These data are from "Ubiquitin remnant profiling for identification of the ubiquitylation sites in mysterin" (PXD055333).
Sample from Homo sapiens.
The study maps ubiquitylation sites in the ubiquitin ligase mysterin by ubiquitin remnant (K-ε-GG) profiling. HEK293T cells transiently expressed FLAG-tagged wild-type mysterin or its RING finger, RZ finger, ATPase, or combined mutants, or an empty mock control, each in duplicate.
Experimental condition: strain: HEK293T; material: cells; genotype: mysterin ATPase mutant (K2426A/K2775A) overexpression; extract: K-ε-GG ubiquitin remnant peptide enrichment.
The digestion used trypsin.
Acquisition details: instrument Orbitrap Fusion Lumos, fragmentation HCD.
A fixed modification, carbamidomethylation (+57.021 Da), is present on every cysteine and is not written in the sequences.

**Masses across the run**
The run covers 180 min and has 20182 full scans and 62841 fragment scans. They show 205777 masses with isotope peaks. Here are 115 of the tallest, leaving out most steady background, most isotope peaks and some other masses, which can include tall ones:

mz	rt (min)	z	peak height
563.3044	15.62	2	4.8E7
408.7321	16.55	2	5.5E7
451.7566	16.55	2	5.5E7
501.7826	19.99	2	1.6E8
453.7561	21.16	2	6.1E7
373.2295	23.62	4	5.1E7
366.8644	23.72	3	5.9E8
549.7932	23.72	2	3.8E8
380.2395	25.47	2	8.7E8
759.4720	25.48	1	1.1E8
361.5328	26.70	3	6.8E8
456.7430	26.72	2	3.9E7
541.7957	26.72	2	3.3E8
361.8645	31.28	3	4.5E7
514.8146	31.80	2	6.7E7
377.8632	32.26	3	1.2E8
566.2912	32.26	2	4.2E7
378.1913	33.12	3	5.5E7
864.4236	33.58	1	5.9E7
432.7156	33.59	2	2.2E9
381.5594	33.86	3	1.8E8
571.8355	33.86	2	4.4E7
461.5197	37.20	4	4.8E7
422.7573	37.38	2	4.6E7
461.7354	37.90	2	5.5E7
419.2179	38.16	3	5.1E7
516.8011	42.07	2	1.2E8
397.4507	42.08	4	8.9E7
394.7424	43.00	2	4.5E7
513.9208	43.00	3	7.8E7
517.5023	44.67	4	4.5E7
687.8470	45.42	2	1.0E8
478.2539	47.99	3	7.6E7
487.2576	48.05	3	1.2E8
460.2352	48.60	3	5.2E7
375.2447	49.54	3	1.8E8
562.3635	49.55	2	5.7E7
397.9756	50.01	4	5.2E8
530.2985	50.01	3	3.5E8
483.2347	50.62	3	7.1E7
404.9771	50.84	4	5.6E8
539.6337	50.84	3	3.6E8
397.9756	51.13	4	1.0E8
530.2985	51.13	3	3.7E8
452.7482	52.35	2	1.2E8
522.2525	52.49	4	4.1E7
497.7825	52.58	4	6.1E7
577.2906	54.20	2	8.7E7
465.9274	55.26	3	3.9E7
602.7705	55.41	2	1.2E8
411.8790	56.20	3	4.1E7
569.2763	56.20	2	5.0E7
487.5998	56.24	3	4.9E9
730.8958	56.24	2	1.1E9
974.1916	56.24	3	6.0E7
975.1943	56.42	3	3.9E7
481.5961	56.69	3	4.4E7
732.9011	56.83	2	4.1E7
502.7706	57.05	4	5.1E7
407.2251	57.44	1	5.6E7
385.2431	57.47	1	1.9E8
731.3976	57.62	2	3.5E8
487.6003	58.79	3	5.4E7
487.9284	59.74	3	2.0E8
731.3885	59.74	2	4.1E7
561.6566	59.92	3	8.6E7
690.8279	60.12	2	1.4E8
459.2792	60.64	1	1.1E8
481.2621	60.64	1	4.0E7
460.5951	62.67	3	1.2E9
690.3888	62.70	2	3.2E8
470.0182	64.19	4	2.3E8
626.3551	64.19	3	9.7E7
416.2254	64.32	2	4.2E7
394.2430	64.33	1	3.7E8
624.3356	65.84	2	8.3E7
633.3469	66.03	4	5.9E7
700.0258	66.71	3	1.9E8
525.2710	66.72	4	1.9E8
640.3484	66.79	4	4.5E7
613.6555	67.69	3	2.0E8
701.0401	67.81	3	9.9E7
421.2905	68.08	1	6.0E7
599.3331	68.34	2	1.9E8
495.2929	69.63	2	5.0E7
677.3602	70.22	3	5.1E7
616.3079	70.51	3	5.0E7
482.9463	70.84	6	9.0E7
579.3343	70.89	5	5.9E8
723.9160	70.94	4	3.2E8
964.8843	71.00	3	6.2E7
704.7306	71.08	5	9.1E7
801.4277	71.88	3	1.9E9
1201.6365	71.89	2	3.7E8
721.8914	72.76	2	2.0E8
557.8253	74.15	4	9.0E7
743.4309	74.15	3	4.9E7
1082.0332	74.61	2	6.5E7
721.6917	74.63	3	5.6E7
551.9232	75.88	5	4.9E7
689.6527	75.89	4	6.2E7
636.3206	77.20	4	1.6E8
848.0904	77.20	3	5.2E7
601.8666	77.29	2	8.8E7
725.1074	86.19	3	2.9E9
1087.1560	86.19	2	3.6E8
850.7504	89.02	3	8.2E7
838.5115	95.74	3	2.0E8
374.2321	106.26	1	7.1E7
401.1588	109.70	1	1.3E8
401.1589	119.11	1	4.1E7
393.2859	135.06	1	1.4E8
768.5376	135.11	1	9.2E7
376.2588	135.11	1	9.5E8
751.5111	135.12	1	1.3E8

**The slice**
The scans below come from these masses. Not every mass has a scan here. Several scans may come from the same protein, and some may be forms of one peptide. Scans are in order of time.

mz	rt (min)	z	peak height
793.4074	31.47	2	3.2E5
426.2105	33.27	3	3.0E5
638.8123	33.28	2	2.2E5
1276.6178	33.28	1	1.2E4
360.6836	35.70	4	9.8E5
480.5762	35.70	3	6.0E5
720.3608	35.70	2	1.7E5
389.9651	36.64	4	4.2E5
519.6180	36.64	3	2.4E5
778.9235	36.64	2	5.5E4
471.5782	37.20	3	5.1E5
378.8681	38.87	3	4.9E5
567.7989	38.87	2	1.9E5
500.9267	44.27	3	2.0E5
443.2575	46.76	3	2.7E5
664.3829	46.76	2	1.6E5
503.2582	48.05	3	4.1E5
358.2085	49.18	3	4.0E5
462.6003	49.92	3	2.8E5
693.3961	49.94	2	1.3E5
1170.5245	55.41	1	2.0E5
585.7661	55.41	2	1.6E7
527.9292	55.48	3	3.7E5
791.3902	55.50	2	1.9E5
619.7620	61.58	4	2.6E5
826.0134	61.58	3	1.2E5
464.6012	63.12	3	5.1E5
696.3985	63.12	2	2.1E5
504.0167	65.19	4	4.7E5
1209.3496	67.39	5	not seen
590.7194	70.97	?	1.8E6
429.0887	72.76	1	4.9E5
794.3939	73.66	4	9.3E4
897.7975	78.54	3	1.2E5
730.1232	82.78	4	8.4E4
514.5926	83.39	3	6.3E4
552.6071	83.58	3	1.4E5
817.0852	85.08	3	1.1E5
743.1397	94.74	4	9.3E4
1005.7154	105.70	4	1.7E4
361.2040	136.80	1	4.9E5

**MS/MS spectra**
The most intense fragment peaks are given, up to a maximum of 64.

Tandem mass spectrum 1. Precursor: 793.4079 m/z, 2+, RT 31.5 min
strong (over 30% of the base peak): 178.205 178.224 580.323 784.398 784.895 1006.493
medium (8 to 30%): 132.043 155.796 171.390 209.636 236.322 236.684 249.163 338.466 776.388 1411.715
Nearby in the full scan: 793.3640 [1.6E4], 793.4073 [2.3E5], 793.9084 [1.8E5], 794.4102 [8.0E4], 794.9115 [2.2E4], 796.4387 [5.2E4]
Top candidate: IYK[+114.0429]TDRDKYNR, probability 60%
Protein: Ubiquitin-conjugating enzyme E2 D3 (UBE2D3, P61077), if the peptide is right
Peaks accounted for:
m/z 784.895: parent-17^2
m/z 580.323: y4
m/z 784.398: parent-18^2
m/z 1006.493: b7
m/z 1411.715: b10
m/z 249.163: a2

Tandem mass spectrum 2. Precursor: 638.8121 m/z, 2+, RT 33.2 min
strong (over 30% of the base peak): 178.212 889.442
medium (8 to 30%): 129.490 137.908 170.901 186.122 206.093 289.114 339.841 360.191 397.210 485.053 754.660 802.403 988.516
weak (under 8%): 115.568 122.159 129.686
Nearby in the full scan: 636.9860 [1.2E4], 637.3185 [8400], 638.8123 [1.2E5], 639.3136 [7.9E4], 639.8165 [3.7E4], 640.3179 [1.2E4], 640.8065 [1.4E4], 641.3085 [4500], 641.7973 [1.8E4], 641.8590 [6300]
Top candidate: SSNVSYK[+114.0429]YSK, probability 85%
Protein: Cation-independent mannose-6-phosphate receptor (IGF2R, P11717)
Peaks accounted for:
m/z 889.442: y6
m/z 289.114: b3
m/z 802.403: y5
m/z 988.516: y7
m/z 397.210: y3

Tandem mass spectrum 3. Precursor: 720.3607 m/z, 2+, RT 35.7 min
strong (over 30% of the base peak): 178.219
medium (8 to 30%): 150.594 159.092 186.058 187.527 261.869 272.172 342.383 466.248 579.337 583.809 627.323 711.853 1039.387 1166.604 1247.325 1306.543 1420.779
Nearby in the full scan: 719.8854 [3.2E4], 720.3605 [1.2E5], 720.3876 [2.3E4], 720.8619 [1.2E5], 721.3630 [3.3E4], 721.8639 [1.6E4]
Top candidate: WSSGGSGK[+114.0429]LGHPR, probability 90%
Protein: Golgi to ER traffic protein 4 homolog (GET4, Q7L5D6)
Peaks accounted for:
m/z 1166.604: y11
m/z 711.853: parent-17^2
m/z 272.172: y2
m/z 583.809: y11^2
m/z 627.323: y12^2
m/z 466.248: y4
m/z 579.337: y5
m/z 159.092: immonium W

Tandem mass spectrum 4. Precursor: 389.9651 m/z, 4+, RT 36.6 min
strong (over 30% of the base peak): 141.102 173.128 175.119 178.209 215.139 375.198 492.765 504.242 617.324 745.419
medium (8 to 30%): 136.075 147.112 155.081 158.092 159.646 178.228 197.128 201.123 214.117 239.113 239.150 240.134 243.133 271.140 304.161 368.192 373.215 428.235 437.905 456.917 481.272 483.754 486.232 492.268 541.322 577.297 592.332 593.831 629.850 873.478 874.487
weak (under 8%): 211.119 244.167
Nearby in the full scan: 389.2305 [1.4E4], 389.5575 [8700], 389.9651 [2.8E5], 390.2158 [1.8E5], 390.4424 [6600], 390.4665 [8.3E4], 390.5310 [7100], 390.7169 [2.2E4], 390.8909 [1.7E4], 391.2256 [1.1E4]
Top candidate: LEAK[+114.0429]QQKLEAER, probability 98%
Protein: Small integral membrane protein 11 (SMIM11, P58511)
Peaks accounted for:
m/z 617.324: y5
m/z 504.242: y4
m/z 215.139: a2
m/z 375.198: y3
m/z 175.119: y1
m/z 745.419: y6
m/z 492.268: y8-18^2
m/z 243.133: b2
m/z 428.235: y7-18^2
m/z 486.232: y4-18
m/z 304.161: y2
m/z 373.215: y6^2
m/z 873.478: y7
m/z 158.092: y1-17

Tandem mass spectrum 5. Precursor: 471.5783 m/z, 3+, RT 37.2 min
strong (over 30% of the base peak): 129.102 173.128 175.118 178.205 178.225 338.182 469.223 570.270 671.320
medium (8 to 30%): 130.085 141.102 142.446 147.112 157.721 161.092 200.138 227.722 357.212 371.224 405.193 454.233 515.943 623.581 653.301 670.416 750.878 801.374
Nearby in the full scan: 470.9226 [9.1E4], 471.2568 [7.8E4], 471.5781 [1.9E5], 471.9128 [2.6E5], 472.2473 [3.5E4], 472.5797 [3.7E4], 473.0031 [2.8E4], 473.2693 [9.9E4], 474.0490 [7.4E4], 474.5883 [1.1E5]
Top candidate: KLEK[+114.0429]ETTMYR, probability 95%
Protein: Alpha-taxilin (TXLNA, P40222)
Peaks accounted for:
m/z 570.270: y4
m/z 469.223: y3
m/z 671.320: y5
m/z 338.182: y2
m/z 175.118: y1
m/z 371.224: b3
m/z 653.301: y5-18

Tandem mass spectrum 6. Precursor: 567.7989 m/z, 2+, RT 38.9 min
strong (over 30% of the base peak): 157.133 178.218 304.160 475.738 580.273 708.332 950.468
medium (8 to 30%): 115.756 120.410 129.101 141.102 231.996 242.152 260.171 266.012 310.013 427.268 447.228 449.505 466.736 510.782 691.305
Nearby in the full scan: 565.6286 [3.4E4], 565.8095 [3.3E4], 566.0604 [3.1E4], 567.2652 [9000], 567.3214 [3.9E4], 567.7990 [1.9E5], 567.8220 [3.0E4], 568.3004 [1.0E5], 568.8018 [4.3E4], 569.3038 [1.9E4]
Top candidate: ALK[+114.0429]QFEER, probability 99%
Protein: Lysosomal cobalamin transport escort protein LMBD1 (LMBRD1, Q9NUN5)
Peaks accounted for:
m/z 708.332: y5
m/z 950.468: y6
m/z 580.273: y4
m/z 157.133: a2
m/z 304.160: y2
m/z 475.738: y6^2
m/z 427.268: b3
m/z 691.305: y5-17
m/z 466.736: y6-18^2

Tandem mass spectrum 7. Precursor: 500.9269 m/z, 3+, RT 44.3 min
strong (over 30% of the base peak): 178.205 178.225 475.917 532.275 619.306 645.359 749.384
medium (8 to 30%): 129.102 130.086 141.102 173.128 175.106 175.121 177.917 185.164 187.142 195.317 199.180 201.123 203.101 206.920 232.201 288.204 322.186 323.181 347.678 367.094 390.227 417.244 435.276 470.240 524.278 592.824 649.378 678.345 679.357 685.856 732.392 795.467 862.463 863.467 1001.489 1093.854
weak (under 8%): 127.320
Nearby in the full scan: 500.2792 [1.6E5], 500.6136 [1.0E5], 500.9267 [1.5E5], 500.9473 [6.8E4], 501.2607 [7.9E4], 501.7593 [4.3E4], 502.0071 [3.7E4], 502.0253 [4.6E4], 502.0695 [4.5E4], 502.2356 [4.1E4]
Top candidate: EK[+114.0429]KPGDLSDELR, probability 65%; else EKK[+114.0429]PGDLSDELR, probability 35%
The doubt is over which residue is modified.
Protein: Splicing factor 3B subunit 2 (SF3B2, Q13435)
Peaks accounted for, taking the likeliest candidate:
m/z 619.306: y5
m/z 532.275: y4
m/z 1001.489: y9
m/z 288.204: y2
m/z 732.392: y6
m/z 417.244: y3
m/z 175.121: y1

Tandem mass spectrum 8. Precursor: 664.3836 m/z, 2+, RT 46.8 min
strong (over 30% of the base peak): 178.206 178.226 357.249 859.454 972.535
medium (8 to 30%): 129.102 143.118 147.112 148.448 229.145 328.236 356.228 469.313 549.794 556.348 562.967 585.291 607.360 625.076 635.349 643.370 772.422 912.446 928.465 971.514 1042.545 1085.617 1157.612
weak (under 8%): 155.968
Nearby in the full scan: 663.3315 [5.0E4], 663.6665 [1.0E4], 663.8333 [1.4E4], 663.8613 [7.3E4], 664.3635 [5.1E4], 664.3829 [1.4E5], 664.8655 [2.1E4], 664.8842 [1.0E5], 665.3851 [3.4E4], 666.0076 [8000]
Top candidate: K[+114.0429]LLSESAQPLK, probability 99%
Protein: Thioredoxin-related transmembrane protein 1 (TMX1, Q9H3N1)
Peaks accounted for:
m/z 972.535: y9
m/z 859.454: y8
m/z 357.249: y3
m/z 469.313: b3
m/z 328.236: a2
m/z 1085.617: y10
m/z 772.422: b6
m/z 971.514: b8
m/z 147.112: y1
m/z 356.228: b2
m/z 556.348: b4
m/z 643.370: y6
m/z 129.102: y1-18

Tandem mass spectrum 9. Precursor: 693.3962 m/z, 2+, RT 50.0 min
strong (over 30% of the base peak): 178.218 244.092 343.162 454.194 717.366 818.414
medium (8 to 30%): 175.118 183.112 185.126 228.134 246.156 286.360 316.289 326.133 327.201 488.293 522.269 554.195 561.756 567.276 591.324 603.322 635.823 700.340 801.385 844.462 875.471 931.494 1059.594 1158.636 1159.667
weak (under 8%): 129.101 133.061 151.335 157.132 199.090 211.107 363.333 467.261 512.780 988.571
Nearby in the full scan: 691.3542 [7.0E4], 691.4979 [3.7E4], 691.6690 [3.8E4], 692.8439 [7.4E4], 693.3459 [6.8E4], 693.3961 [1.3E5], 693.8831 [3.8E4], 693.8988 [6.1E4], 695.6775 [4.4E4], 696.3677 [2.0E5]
Top candidate: VQVALGNISSK[+114.0429]R, probability 90%
Protein: Dynactin subunit 3 (DCTN3, O75935)
Peaks accounted for:
m/z 1059.594: y9
m/z 228.134: b2
m/z 175.118: y1
m/z 875.471: y7
m/z 1158.636: y10
m/z 591.324: y4
m/z 327.201: b3
m/z 988.571: y8
m/z 211.107: b2-17

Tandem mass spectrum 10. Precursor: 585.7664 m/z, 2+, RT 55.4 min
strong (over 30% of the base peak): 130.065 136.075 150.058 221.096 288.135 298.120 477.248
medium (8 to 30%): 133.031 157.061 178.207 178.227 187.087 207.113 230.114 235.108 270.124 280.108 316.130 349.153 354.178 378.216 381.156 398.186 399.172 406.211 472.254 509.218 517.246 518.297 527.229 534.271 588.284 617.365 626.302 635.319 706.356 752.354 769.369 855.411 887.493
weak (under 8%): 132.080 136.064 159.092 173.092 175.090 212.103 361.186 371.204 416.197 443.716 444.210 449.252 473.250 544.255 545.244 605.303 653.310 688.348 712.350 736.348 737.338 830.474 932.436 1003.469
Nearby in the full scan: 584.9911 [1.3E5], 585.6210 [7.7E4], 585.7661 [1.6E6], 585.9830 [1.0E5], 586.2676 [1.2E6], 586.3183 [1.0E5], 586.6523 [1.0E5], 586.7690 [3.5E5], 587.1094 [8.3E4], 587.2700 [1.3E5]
Top candidate: EWTQK[+114.0429]YAM, probability 99%
Protein: Ubiquitin-conjugating enzyme E2 D3 (UBE2D3, P61077) (or a close relative)
Peaks accounted for:
m/z 150.058: y1
m/z 136.075: immonium Y
m/z 221.096: y2
m/z 298.120: b2-18
m/z 288.135: a2
m/z 477.248: internal-K[+114.0429]YA
m/z 472.254: internal-TQK[+114.0429]
m/z 769.369: b5-18
m/z 406.211: internal-K[+114.0429]Y
m/z 230.114: internal-TQ
m/z 635.319: internal-TQK[+114.0429]Y
m/z 235.108: internal-YA
m/z 626.302: y4
m/z 398.186: internal-WTQ-18
m/z 207.113: internal-YA-28
m/z 399.172: b3-18
m/z 316.130: b2
m/z 527.229: b4-18
m/z 378.216: internal-K[+114.0429]Y-28
m/z 855.411: y6
m/z 517.246: a4
m/z 534.271: internal-QK[+114.0429]Y
m/z 416.197: internal-WTQ
m/z 605.303: internal-QK[+114.0429]YA
m/z 159.092: immonium W
m/z 371.204: internal-QK[+114.0429]
m/z 737.338: y5-17
m/z 212.103: internal-TQ-18
m/z 932.436: b6-18
m/z 545.244: b4
m/z 1003.469: b7-18

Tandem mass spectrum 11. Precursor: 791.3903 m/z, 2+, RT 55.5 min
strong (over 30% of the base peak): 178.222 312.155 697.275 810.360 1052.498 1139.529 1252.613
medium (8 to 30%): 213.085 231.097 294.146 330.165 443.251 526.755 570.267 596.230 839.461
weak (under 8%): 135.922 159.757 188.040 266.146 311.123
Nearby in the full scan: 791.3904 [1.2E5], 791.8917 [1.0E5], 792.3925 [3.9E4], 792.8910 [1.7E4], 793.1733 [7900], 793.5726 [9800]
Top candidate: ETVISK[+114.0429]LTTCCR, probability 99%
Protein: Cation-independent mannose-6-phosphate receptor (IGF2R, P11717)
Peaks accounted for:
m/z 1139.529: y8
m/z 810.360: y6
m/z 312.155: b3-18
m/z 697.275: y5
m/z 1252.613: y9
m/z 1052.498: y7
m/z 596.230: y4
m/z 330.165: b3
m/z 231.097: b2
m/z 570.267: y8^2
m/z 213.085: b2-18
m/z 526.755: y7^2
m/z 443.251: b4

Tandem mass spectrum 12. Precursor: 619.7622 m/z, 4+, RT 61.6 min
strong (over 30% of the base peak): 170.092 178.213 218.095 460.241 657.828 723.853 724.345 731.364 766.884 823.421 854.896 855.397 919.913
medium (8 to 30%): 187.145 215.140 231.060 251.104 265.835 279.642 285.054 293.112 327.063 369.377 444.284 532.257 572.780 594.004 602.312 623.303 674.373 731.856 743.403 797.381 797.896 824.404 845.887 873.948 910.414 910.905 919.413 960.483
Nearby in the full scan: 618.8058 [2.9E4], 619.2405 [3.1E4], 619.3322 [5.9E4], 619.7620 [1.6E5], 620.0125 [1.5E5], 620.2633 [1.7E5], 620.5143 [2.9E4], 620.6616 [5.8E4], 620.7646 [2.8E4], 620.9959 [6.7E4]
Top candidate: NMDDYEDFDEK[+114.0429]HSIYPSEK, probability 90%
Protein: G-protein coupled receptor-associated protein LMBRD2 (LMBRD2, Q68DH5)
Peaks accounted for:
m/z 460.241: y4
m/z 823.421: y7
m/z 855.397: y13^2+i
m/z 854.896: y13^2
m/z 723.853: y11^2
m/z 657.828: y10-17^2
m/z 218.095: a2
m/z 960.483: y8
m/z 797.381: y12^2
m/z 910.414: y14-18^2
m/z 623.303: y5
m/z 919.413: y14^2
m/z 910.905: y14-17^2
m/z 845.887: y13-18^2

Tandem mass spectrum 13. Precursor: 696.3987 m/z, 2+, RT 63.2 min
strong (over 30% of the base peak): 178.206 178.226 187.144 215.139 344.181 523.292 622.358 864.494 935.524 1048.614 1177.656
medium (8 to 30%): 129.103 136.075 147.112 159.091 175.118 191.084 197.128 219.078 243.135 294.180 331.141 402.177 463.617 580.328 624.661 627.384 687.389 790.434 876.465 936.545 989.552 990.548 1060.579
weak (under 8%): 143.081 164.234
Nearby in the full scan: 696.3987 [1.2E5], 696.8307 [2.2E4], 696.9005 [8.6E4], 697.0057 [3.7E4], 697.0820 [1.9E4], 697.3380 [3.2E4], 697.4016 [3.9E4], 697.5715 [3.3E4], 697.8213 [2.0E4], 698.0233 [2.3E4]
Top candidate: TLELAK[+114.0429]VTQFK, probability 99%
Protein: Microfibril-associated glycoprotein 3 (MFAP3, P55082) (or a close relative)
Peaks accounted for:
m/z 187.144: a2
m/z 935.524: y7
m/z 1177.656: y9
m/z 215.139: b2
m/z 344.181: b3
m/z 1048.614: y8
m/z 523.292: y4
m/z 864.494: y6
m/z 622.358: y5
m/z 294.180: y2
m/z 243.135: internal-LE
m/z 129.103: y1-18
m/z 580.328: y9-18^2
m/z 147.112: y1
m/z 197.128: b2-18
m/z 687.389: parent-18^2

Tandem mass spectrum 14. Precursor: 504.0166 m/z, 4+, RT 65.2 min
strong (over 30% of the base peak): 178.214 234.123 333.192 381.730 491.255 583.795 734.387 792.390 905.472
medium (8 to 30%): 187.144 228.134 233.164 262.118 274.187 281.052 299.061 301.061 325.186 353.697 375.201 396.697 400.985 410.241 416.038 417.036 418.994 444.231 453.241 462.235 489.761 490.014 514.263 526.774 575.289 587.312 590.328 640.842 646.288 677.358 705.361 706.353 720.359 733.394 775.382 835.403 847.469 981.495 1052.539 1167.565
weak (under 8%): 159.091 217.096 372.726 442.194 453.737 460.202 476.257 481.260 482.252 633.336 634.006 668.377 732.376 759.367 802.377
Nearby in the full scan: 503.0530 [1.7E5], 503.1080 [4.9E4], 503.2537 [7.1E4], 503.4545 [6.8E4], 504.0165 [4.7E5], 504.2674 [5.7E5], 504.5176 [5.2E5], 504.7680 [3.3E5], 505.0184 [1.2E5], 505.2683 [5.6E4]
Top candidate: TK[+114.0429]KDFINFISDKEWK, probability 55%; else TKK[+114.0429]DFINFISDKEWK, probability 40%
The doubt is over which residue is modified.
Protein: Thioredoxin-related transmembrane protein 1 (TMX1, Q9H3N1)
Peaks accounted for, taking the likeliest candidate:
m/z 792.390: y6
m/z 905.472: y7
m/z 333.192: y2
m/z 234.123: internal-NF-28
m/z 583.795: y9^2
m/z 734.387: b5
m/z 262.118: internal-NF
m/z 375.201: internal-FIN
m/z 526.774: y8^2
m/z 453.241: y7^2
m/z 590.328: y4
m/z 1052.539: y8
m/z 705.361: y5
m/z 444.231: y3-18
m/z 396.697: y6^2
m/z 847.469: b6
m/z 587.312: b4
m/z 228.134: b3-17^2
m/z 462.235: y3
m/z 575.289: y9-17^2
m/z 460.202: internal-SDKE
m/z 476.257: y11^3
m/z 159.091: immonium W
m/z 481.260: b7^2
m/z 633.336: internal-K[+114.0429]KDF

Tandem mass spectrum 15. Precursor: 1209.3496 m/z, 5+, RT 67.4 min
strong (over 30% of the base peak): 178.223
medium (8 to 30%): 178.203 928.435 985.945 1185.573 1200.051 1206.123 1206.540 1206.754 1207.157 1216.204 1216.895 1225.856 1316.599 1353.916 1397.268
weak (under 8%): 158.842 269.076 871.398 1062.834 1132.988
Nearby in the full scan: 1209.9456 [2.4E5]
Top candidate: unidentified

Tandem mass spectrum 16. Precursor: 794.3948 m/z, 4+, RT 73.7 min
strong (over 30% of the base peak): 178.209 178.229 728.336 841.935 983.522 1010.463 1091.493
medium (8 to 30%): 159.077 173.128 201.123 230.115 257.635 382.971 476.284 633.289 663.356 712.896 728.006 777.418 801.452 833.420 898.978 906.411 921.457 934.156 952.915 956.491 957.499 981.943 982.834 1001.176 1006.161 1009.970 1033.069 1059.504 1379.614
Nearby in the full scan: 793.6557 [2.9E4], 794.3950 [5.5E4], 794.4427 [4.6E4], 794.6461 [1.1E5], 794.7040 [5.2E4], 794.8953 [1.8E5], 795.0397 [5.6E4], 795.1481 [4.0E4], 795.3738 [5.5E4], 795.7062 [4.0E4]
Top candidate: SAAYERLENTEDIEEVEQHIQTIK[+114.0429]SK, probability 50%; else SAAYERLENTEDIEEVEQHIQTIKSK[+114.0429], probability 35%
The doubt is over which residue is modified.
Protein: Lysosomal cobalamin transport escort protein LMBD1 (LMBRD1, Q9NUN5)
Peaks accounted for, taking the likeliest candidate:
m/z 841.935: y13^2
m/z 1006.161: y24^3
m/z 777.418: y12^2
m/z 1379.614: b12
m/z 230.115: b3
m/z 712.896: y11^2
m/z 833.420: y13-17^2
m/z 663.356: y10^2
m/z 159.077: b2
m/z 801.452: y6-17
m/z 476.284: y3

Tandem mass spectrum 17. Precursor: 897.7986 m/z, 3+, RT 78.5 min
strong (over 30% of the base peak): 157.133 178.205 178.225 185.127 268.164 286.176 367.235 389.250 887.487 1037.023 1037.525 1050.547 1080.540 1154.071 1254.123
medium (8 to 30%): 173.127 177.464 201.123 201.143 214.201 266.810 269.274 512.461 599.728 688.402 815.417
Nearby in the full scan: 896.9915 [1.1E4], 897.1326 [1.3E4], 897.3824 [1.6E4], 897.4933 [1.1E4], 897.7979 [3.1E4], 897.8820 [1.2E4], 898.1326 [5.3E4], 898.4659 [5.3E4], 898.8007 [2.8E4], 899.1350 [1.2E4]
Top candidate: AITVFSPDGHLFQVEYAQEAVK[+114.0429]K, probability 75%; else AITVFSPDGHLFQVEYAQEAVKK[+114.0429], probability 15%
The doubt is over which residue is modified.
Protein: Proteasome subunit alpha type-7 (PSMA7, O14818) (or a close relative)
Peaks accounted for, taking the likeliest candidate:
m/z 1080.540: y18^2
m/z 1154.071: y19^2
m/z 1037.525: y17^2+i
m/z 268.164: b3-18
m/z 367.235: b4-18
m/z 1254.123: y21^2
m/z 389.250: y2
m/z 157.133: a2
m/z 887.487: y7
m/z 286.176: b3
m/z 1037.023: y17^2
m/z 1050.547: y8
m/z 185.127: b2
m/z 201.123: internal-TV
m/z 688.402: y5
m/z 173.127: internal-TV-28

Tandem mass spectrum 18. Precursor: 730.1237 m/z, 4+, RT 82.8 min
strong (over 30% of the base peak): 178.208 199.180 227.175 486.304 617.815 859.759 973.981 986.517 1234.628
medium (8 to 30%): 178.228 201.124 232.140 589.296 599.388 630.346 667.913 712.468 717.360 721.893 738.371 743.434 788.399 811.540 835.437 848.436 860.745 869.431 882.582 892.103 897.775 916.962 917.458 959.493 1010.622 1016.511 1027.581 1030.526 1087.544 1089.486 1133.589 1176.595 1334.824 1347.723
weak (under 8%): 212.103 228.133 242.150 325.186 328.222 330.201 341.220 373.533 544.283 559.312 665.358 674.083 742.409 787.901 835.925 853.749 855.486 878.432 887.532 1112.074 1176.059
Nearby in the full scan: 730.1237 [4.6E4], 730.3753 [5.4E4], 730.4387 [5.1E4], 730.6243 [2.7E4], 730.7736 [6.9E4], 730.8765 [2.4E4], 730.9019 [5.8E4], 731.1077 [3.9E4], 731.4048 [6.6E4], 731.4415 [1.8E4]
Top candidate: ILNPEEIEK[+114.0429]YVAEIEKEKEENEK, probability 60%
Protein: Proteasome subunit alpha type-7 (PSMA7, O14818), if the peptide is right
Peaks accounted for:
m/z 199.180: a2
m/z 859.759: y20^3
m/z 227.175: b2
m/z 897.775: y21^3
m/z 721.893: b11^2
m/z 738.371: y12^2
m/z 788.399: y13^2+i
m/z 869.431: y14^2
m/z 787.901: y13^2
m/z 341.220: b3

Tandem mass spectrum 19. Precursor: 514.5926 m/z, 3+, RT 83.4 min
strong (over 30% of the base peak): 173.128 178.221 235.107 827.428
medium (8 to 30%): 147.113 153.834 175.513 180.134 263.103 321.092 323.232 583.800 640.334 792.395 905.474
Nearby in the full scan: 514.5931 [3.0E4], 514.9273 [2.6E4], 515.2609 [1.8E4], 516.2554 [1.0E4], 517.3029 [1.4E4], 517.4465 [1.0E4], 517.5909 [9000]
Top candidate: DFINFISDKEWK, probability 90%
Protein: Thioredoxin-related transmembrane protein 1 (TMX1, Q9H3N1)
Peaks accounted for:
m/z 235.107: a2
m/z 792.395: y6
m/z 640.334: y10^2
m/z 905.474: y7
m/z 583.800: y9^2
m/z 263.103: b2
m/z 147.113: y1

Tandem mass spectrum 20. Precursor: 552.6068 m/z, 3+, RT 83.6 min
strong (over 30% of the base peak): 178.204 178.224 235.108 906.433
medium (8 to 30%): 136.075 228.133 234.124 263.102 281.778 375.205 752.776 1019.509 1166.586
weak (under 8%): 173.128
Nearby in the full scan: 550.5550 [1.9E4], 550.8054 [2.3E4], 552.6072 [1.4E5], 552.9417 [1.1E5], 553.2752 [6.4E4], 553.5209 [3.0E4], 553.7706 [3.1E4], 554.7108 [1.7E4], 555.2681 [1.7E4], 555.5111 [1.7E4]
Relative to scan 19, the neutral mass is about 114.04 Da heavier. Shared peaks include that scan's b2. Shifted by that mass: that scan's y6 to 906.433, y7 to 1019.509.
Top candidate: DFINFISDK[+114.0429]EWK, probability 75%; else DFINFISDKEWK[+114.0429], probability 15%
The doubt is over which residue is modified.
Protein: Thioredoxin-related transmembrane protein 1 (TMX1, Q9H3N1)
Peaks accounted for, taking the likeliest candidate:
m/z 235.108: a2
m/z 906.433: y6
m/z 1019.509: y7
m/z 1166.586: y8
m/z 228.133: internal-IN
m/z 263.102: b2
m/z 375.205: internal-FIN

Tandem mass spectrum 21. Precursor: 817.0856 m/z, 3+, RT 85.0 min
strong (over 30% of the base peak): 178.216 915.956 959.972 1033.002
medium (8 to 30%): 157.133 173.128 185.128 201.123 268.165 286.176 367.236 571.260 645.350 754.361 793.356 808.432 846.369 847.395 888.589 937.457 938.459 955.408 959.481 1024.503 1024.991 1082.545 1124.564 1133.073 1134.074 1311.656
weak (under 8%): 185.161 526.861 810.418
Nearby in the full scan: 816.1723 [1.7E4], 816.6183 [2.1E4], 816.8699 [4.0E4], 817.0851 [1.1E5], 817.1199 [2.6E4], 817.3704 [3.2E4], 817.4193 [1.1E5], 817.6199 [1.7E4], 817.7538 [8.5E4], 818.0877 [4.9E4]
Top candidate: AITVFSPDGHLFQVEYAQEAVK, probability 90%
Protein: Proteasome subunit alpha type-7 (PSMA7, O14818) (or a close relative)
Peaks accounted for:
m/z 1033.002: y18^2
m/z 915.956: y16^2
m/z 268.165: b3-18
m/z 157.133: a2
m/z 173.128: internal-TV-28
m/z 959.481: y17^2
m/z 201.123: internal-TV
m/z 185.128: b2
m/z 286.176: b3
m/z 938.459: b17^2
m/z 1311.656: y11
m/z 1133.073: y20^2
m/z 1024.503: y18-17^2
m/z 1082.545: y19^2
m/z 808.432: y7
m/z 937.457: y8
m/z 645.350: y6
m/z 1124.564: y20-17^2
m/z 367.236: b4-18

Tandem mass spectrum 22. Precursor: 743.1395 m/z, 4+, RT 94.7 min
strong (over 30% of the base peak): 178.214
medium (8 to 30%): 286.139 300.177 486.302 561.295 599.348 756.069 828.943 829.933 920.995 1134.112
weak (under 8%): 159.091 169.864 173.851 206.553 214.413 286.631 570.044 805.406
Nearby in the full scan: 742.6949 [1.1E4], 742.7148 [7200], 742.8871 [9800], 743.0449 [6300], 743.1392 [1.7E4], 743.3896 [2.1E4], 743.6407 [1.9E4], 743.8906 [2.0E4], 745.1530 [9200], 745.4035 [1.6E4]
Top candidate: none found

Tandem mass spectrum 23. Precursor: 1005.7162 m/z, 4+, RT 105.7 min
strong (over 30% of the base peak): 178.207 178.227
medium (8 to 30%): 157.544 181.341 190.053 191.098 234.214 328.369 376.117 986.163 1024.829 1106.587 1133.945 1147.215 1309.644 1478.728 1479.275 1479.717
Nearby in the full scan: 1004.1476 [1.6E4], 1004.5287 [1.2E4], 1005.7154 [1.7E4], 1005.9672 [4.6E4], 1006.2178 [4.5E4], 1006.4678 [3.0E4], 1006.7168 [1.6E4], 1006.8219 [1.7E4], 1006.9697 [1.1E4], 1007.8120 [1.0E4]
Top candidate: [+42.0106]-M[+15.9949]EGMDVDLDPELMQKFSCLGTTDK[+114.0429]DVLISEFQR, probability 40%; else [+42.0106]-M[+15.9949]EGMDVDLDPELMQK[+114.0429]FSCLGTTDKDVLISEFQR, probability 20%
The doubt is over which residue is modified.
Protein: Protein ILRUN (ILRUN, Q9H6K1), if the peptide is right
Peaks accounted for, taking the likeliest candidate:
m/z 190.053: b1
m/z 986.163: y24^3
m/z 376.117: b3
m/z 1478.728: y24^2
m/z 1106.587: y9

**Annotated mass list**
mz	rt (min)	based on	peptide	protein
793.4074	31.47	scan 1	IYK[+114.0429]TDRDKYNR (uncertain)	UBE2D3, if the peptide is right
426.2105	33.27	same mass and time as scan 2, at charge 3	SSNVSYK[+114.0429]YSK	IGF2R
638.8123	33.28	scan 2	SSNVSYK[+114.0429]YSK	IGF2R
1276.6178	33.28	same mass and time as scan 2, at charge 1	SSNVSYK[+114.0429]YSK	IGF2R
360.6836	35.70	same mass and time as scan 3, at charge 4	WSSGGSGK[+114.0429]LGHPR	GET4
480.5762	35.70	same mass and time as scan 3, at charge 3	WSSGGSGK[+114.0429]LGHPR	GET4
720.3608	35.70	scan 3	WSSGGSGK[+114.0429]LGHPR	GET4
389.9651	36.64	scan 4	LEAK[+114.0429]QQKLEAER	SMIM11
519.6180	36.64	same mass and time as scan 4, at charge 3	LEAK[+114.0429]QQKLEAER	SMIM11
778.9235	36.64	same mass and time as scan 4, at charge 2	LEAK[+114.0429]QQKLEAER	SMIM11
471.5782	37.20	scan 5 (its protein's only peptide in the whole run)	KLEK[+114.0429]ETTMYR	TXLNA (rests on one peptide)
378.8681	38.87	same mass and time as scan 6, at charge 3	ALK[+114.0429]QFEER	LMBRD1
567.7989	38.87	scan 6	ALK[+114.0429]QFEER	LMBRD1
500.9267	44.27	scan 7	EK[+114.0429]KPGDLSDELR (site uncertain)	SF3B2
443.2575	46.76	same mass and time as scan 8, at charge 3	K[+114.0429]LLSESAQPLK	TMX1
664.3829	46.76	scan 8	K[+114.0429]LLSESAQPLK	TMX1
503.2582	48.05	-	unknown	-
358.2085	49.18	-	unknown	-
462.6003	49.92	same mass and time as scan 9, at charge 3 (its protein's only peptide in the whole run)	VQVALGNISSK[+114.0429]R	DCTN3 (rests on one peptide)
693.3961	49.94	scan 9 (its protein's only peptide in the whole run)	VQVALGNISSK[+114.0429]R	DCTN3 (rests on one peptide)
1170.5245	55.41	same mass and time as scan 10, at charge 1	EWTQK[+114.0429]YAM	UBE2D3 (or a close relative)
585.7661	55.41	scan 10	EWTQK[+114.0429]YAM	UBE2D3 (or a close relative)
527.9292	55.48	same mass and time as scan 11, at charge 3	ETVISK[+114.0429]LTTCCR	IGF2R
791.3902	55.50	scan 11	ETVISK[+114.0429]LTTCCR	IGF2R
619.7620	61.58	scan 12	NMDDYEDFDEK[+114.0429]HSIYPSEK	LMBRD2
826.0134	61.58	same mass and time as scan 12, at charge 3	NMDDYEDFDEK[+114.0429]HSIYPSEK	LMBRD2
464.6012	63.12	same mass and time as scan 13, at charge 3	TLELAK[+114.0429]VTQFK	MFAP3 (or a close relative)
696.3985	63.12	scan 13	TLELAK[+114.0429]VTQFK	MFAP3 (or a close relative)
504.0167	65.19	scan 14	TK[+114.0429]KDFINFISDKEWK (site uncertain)	TMX1
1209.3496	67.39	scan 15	unknown	-
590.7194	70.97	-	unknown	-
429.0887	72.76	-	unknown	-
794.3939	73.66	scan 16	SAAYERLENTEDIEEVEQHIQTIK[+114.0429]SK (site uncertain)	LMBRD1
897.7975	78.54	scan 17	AITVFSPDGHLFQVEYAQEAVK[+114.0429]K (site uncertain)	PSMA7 (or a close relative)
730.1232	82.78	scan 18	ILNPEEIEK[+114.0429]YVAEIEKEKEENEK (uncertain)	PSMA7, if the peptide is right
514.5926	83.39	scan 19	DFINFISDKEWK	TMX1
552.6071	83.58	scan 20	DFINFISDK[+114.0429]EWK (site uncertain)	TMX1
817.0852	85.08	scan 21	AITVFSPDGHLFQVEYAQEAVK	PSMA7 (or a close relative)
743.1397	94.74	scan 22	unknown	-
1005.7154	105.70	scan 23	[+42.0106]-M[+15.9949]EGMDVDLDPELMQKFSCLGTTDK[+114.0429]DVLISEFQR (only a guess)	ILRUN, if the peptide is right
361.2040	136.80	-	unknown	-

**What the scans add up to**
- Scans 2 and 11: 2 peptides of Cation-independent mannose-6-phosphate receptor (IGF2R, P11717). These scans cover residues 2333-2344 and 2346-2355 of its 2491 residues.
- Scans 6 and 16: 2 peptides of Lysosomal cobalamin transport escort protein LMBD1 (LMBRD1, Q9NUN5). These scans cover residues 229-254 and 268-275 of its 540 residues.
- Scans 8, 14, 19 and 20: 3 peptides of Thioredoxin-related transmembrane protein 1 (TMX1, Q9H3N1). These scans cover residues 119-133 and 223-233 of its 280 residues.
- Scans 17 and 21: 2 peptides of Proteasome subunit alpha type-7 (PSMA7, O14818). These scans cover residues 6-28 of its 248 residues. Each could also come from a close relative. Scan 18 may belong here too.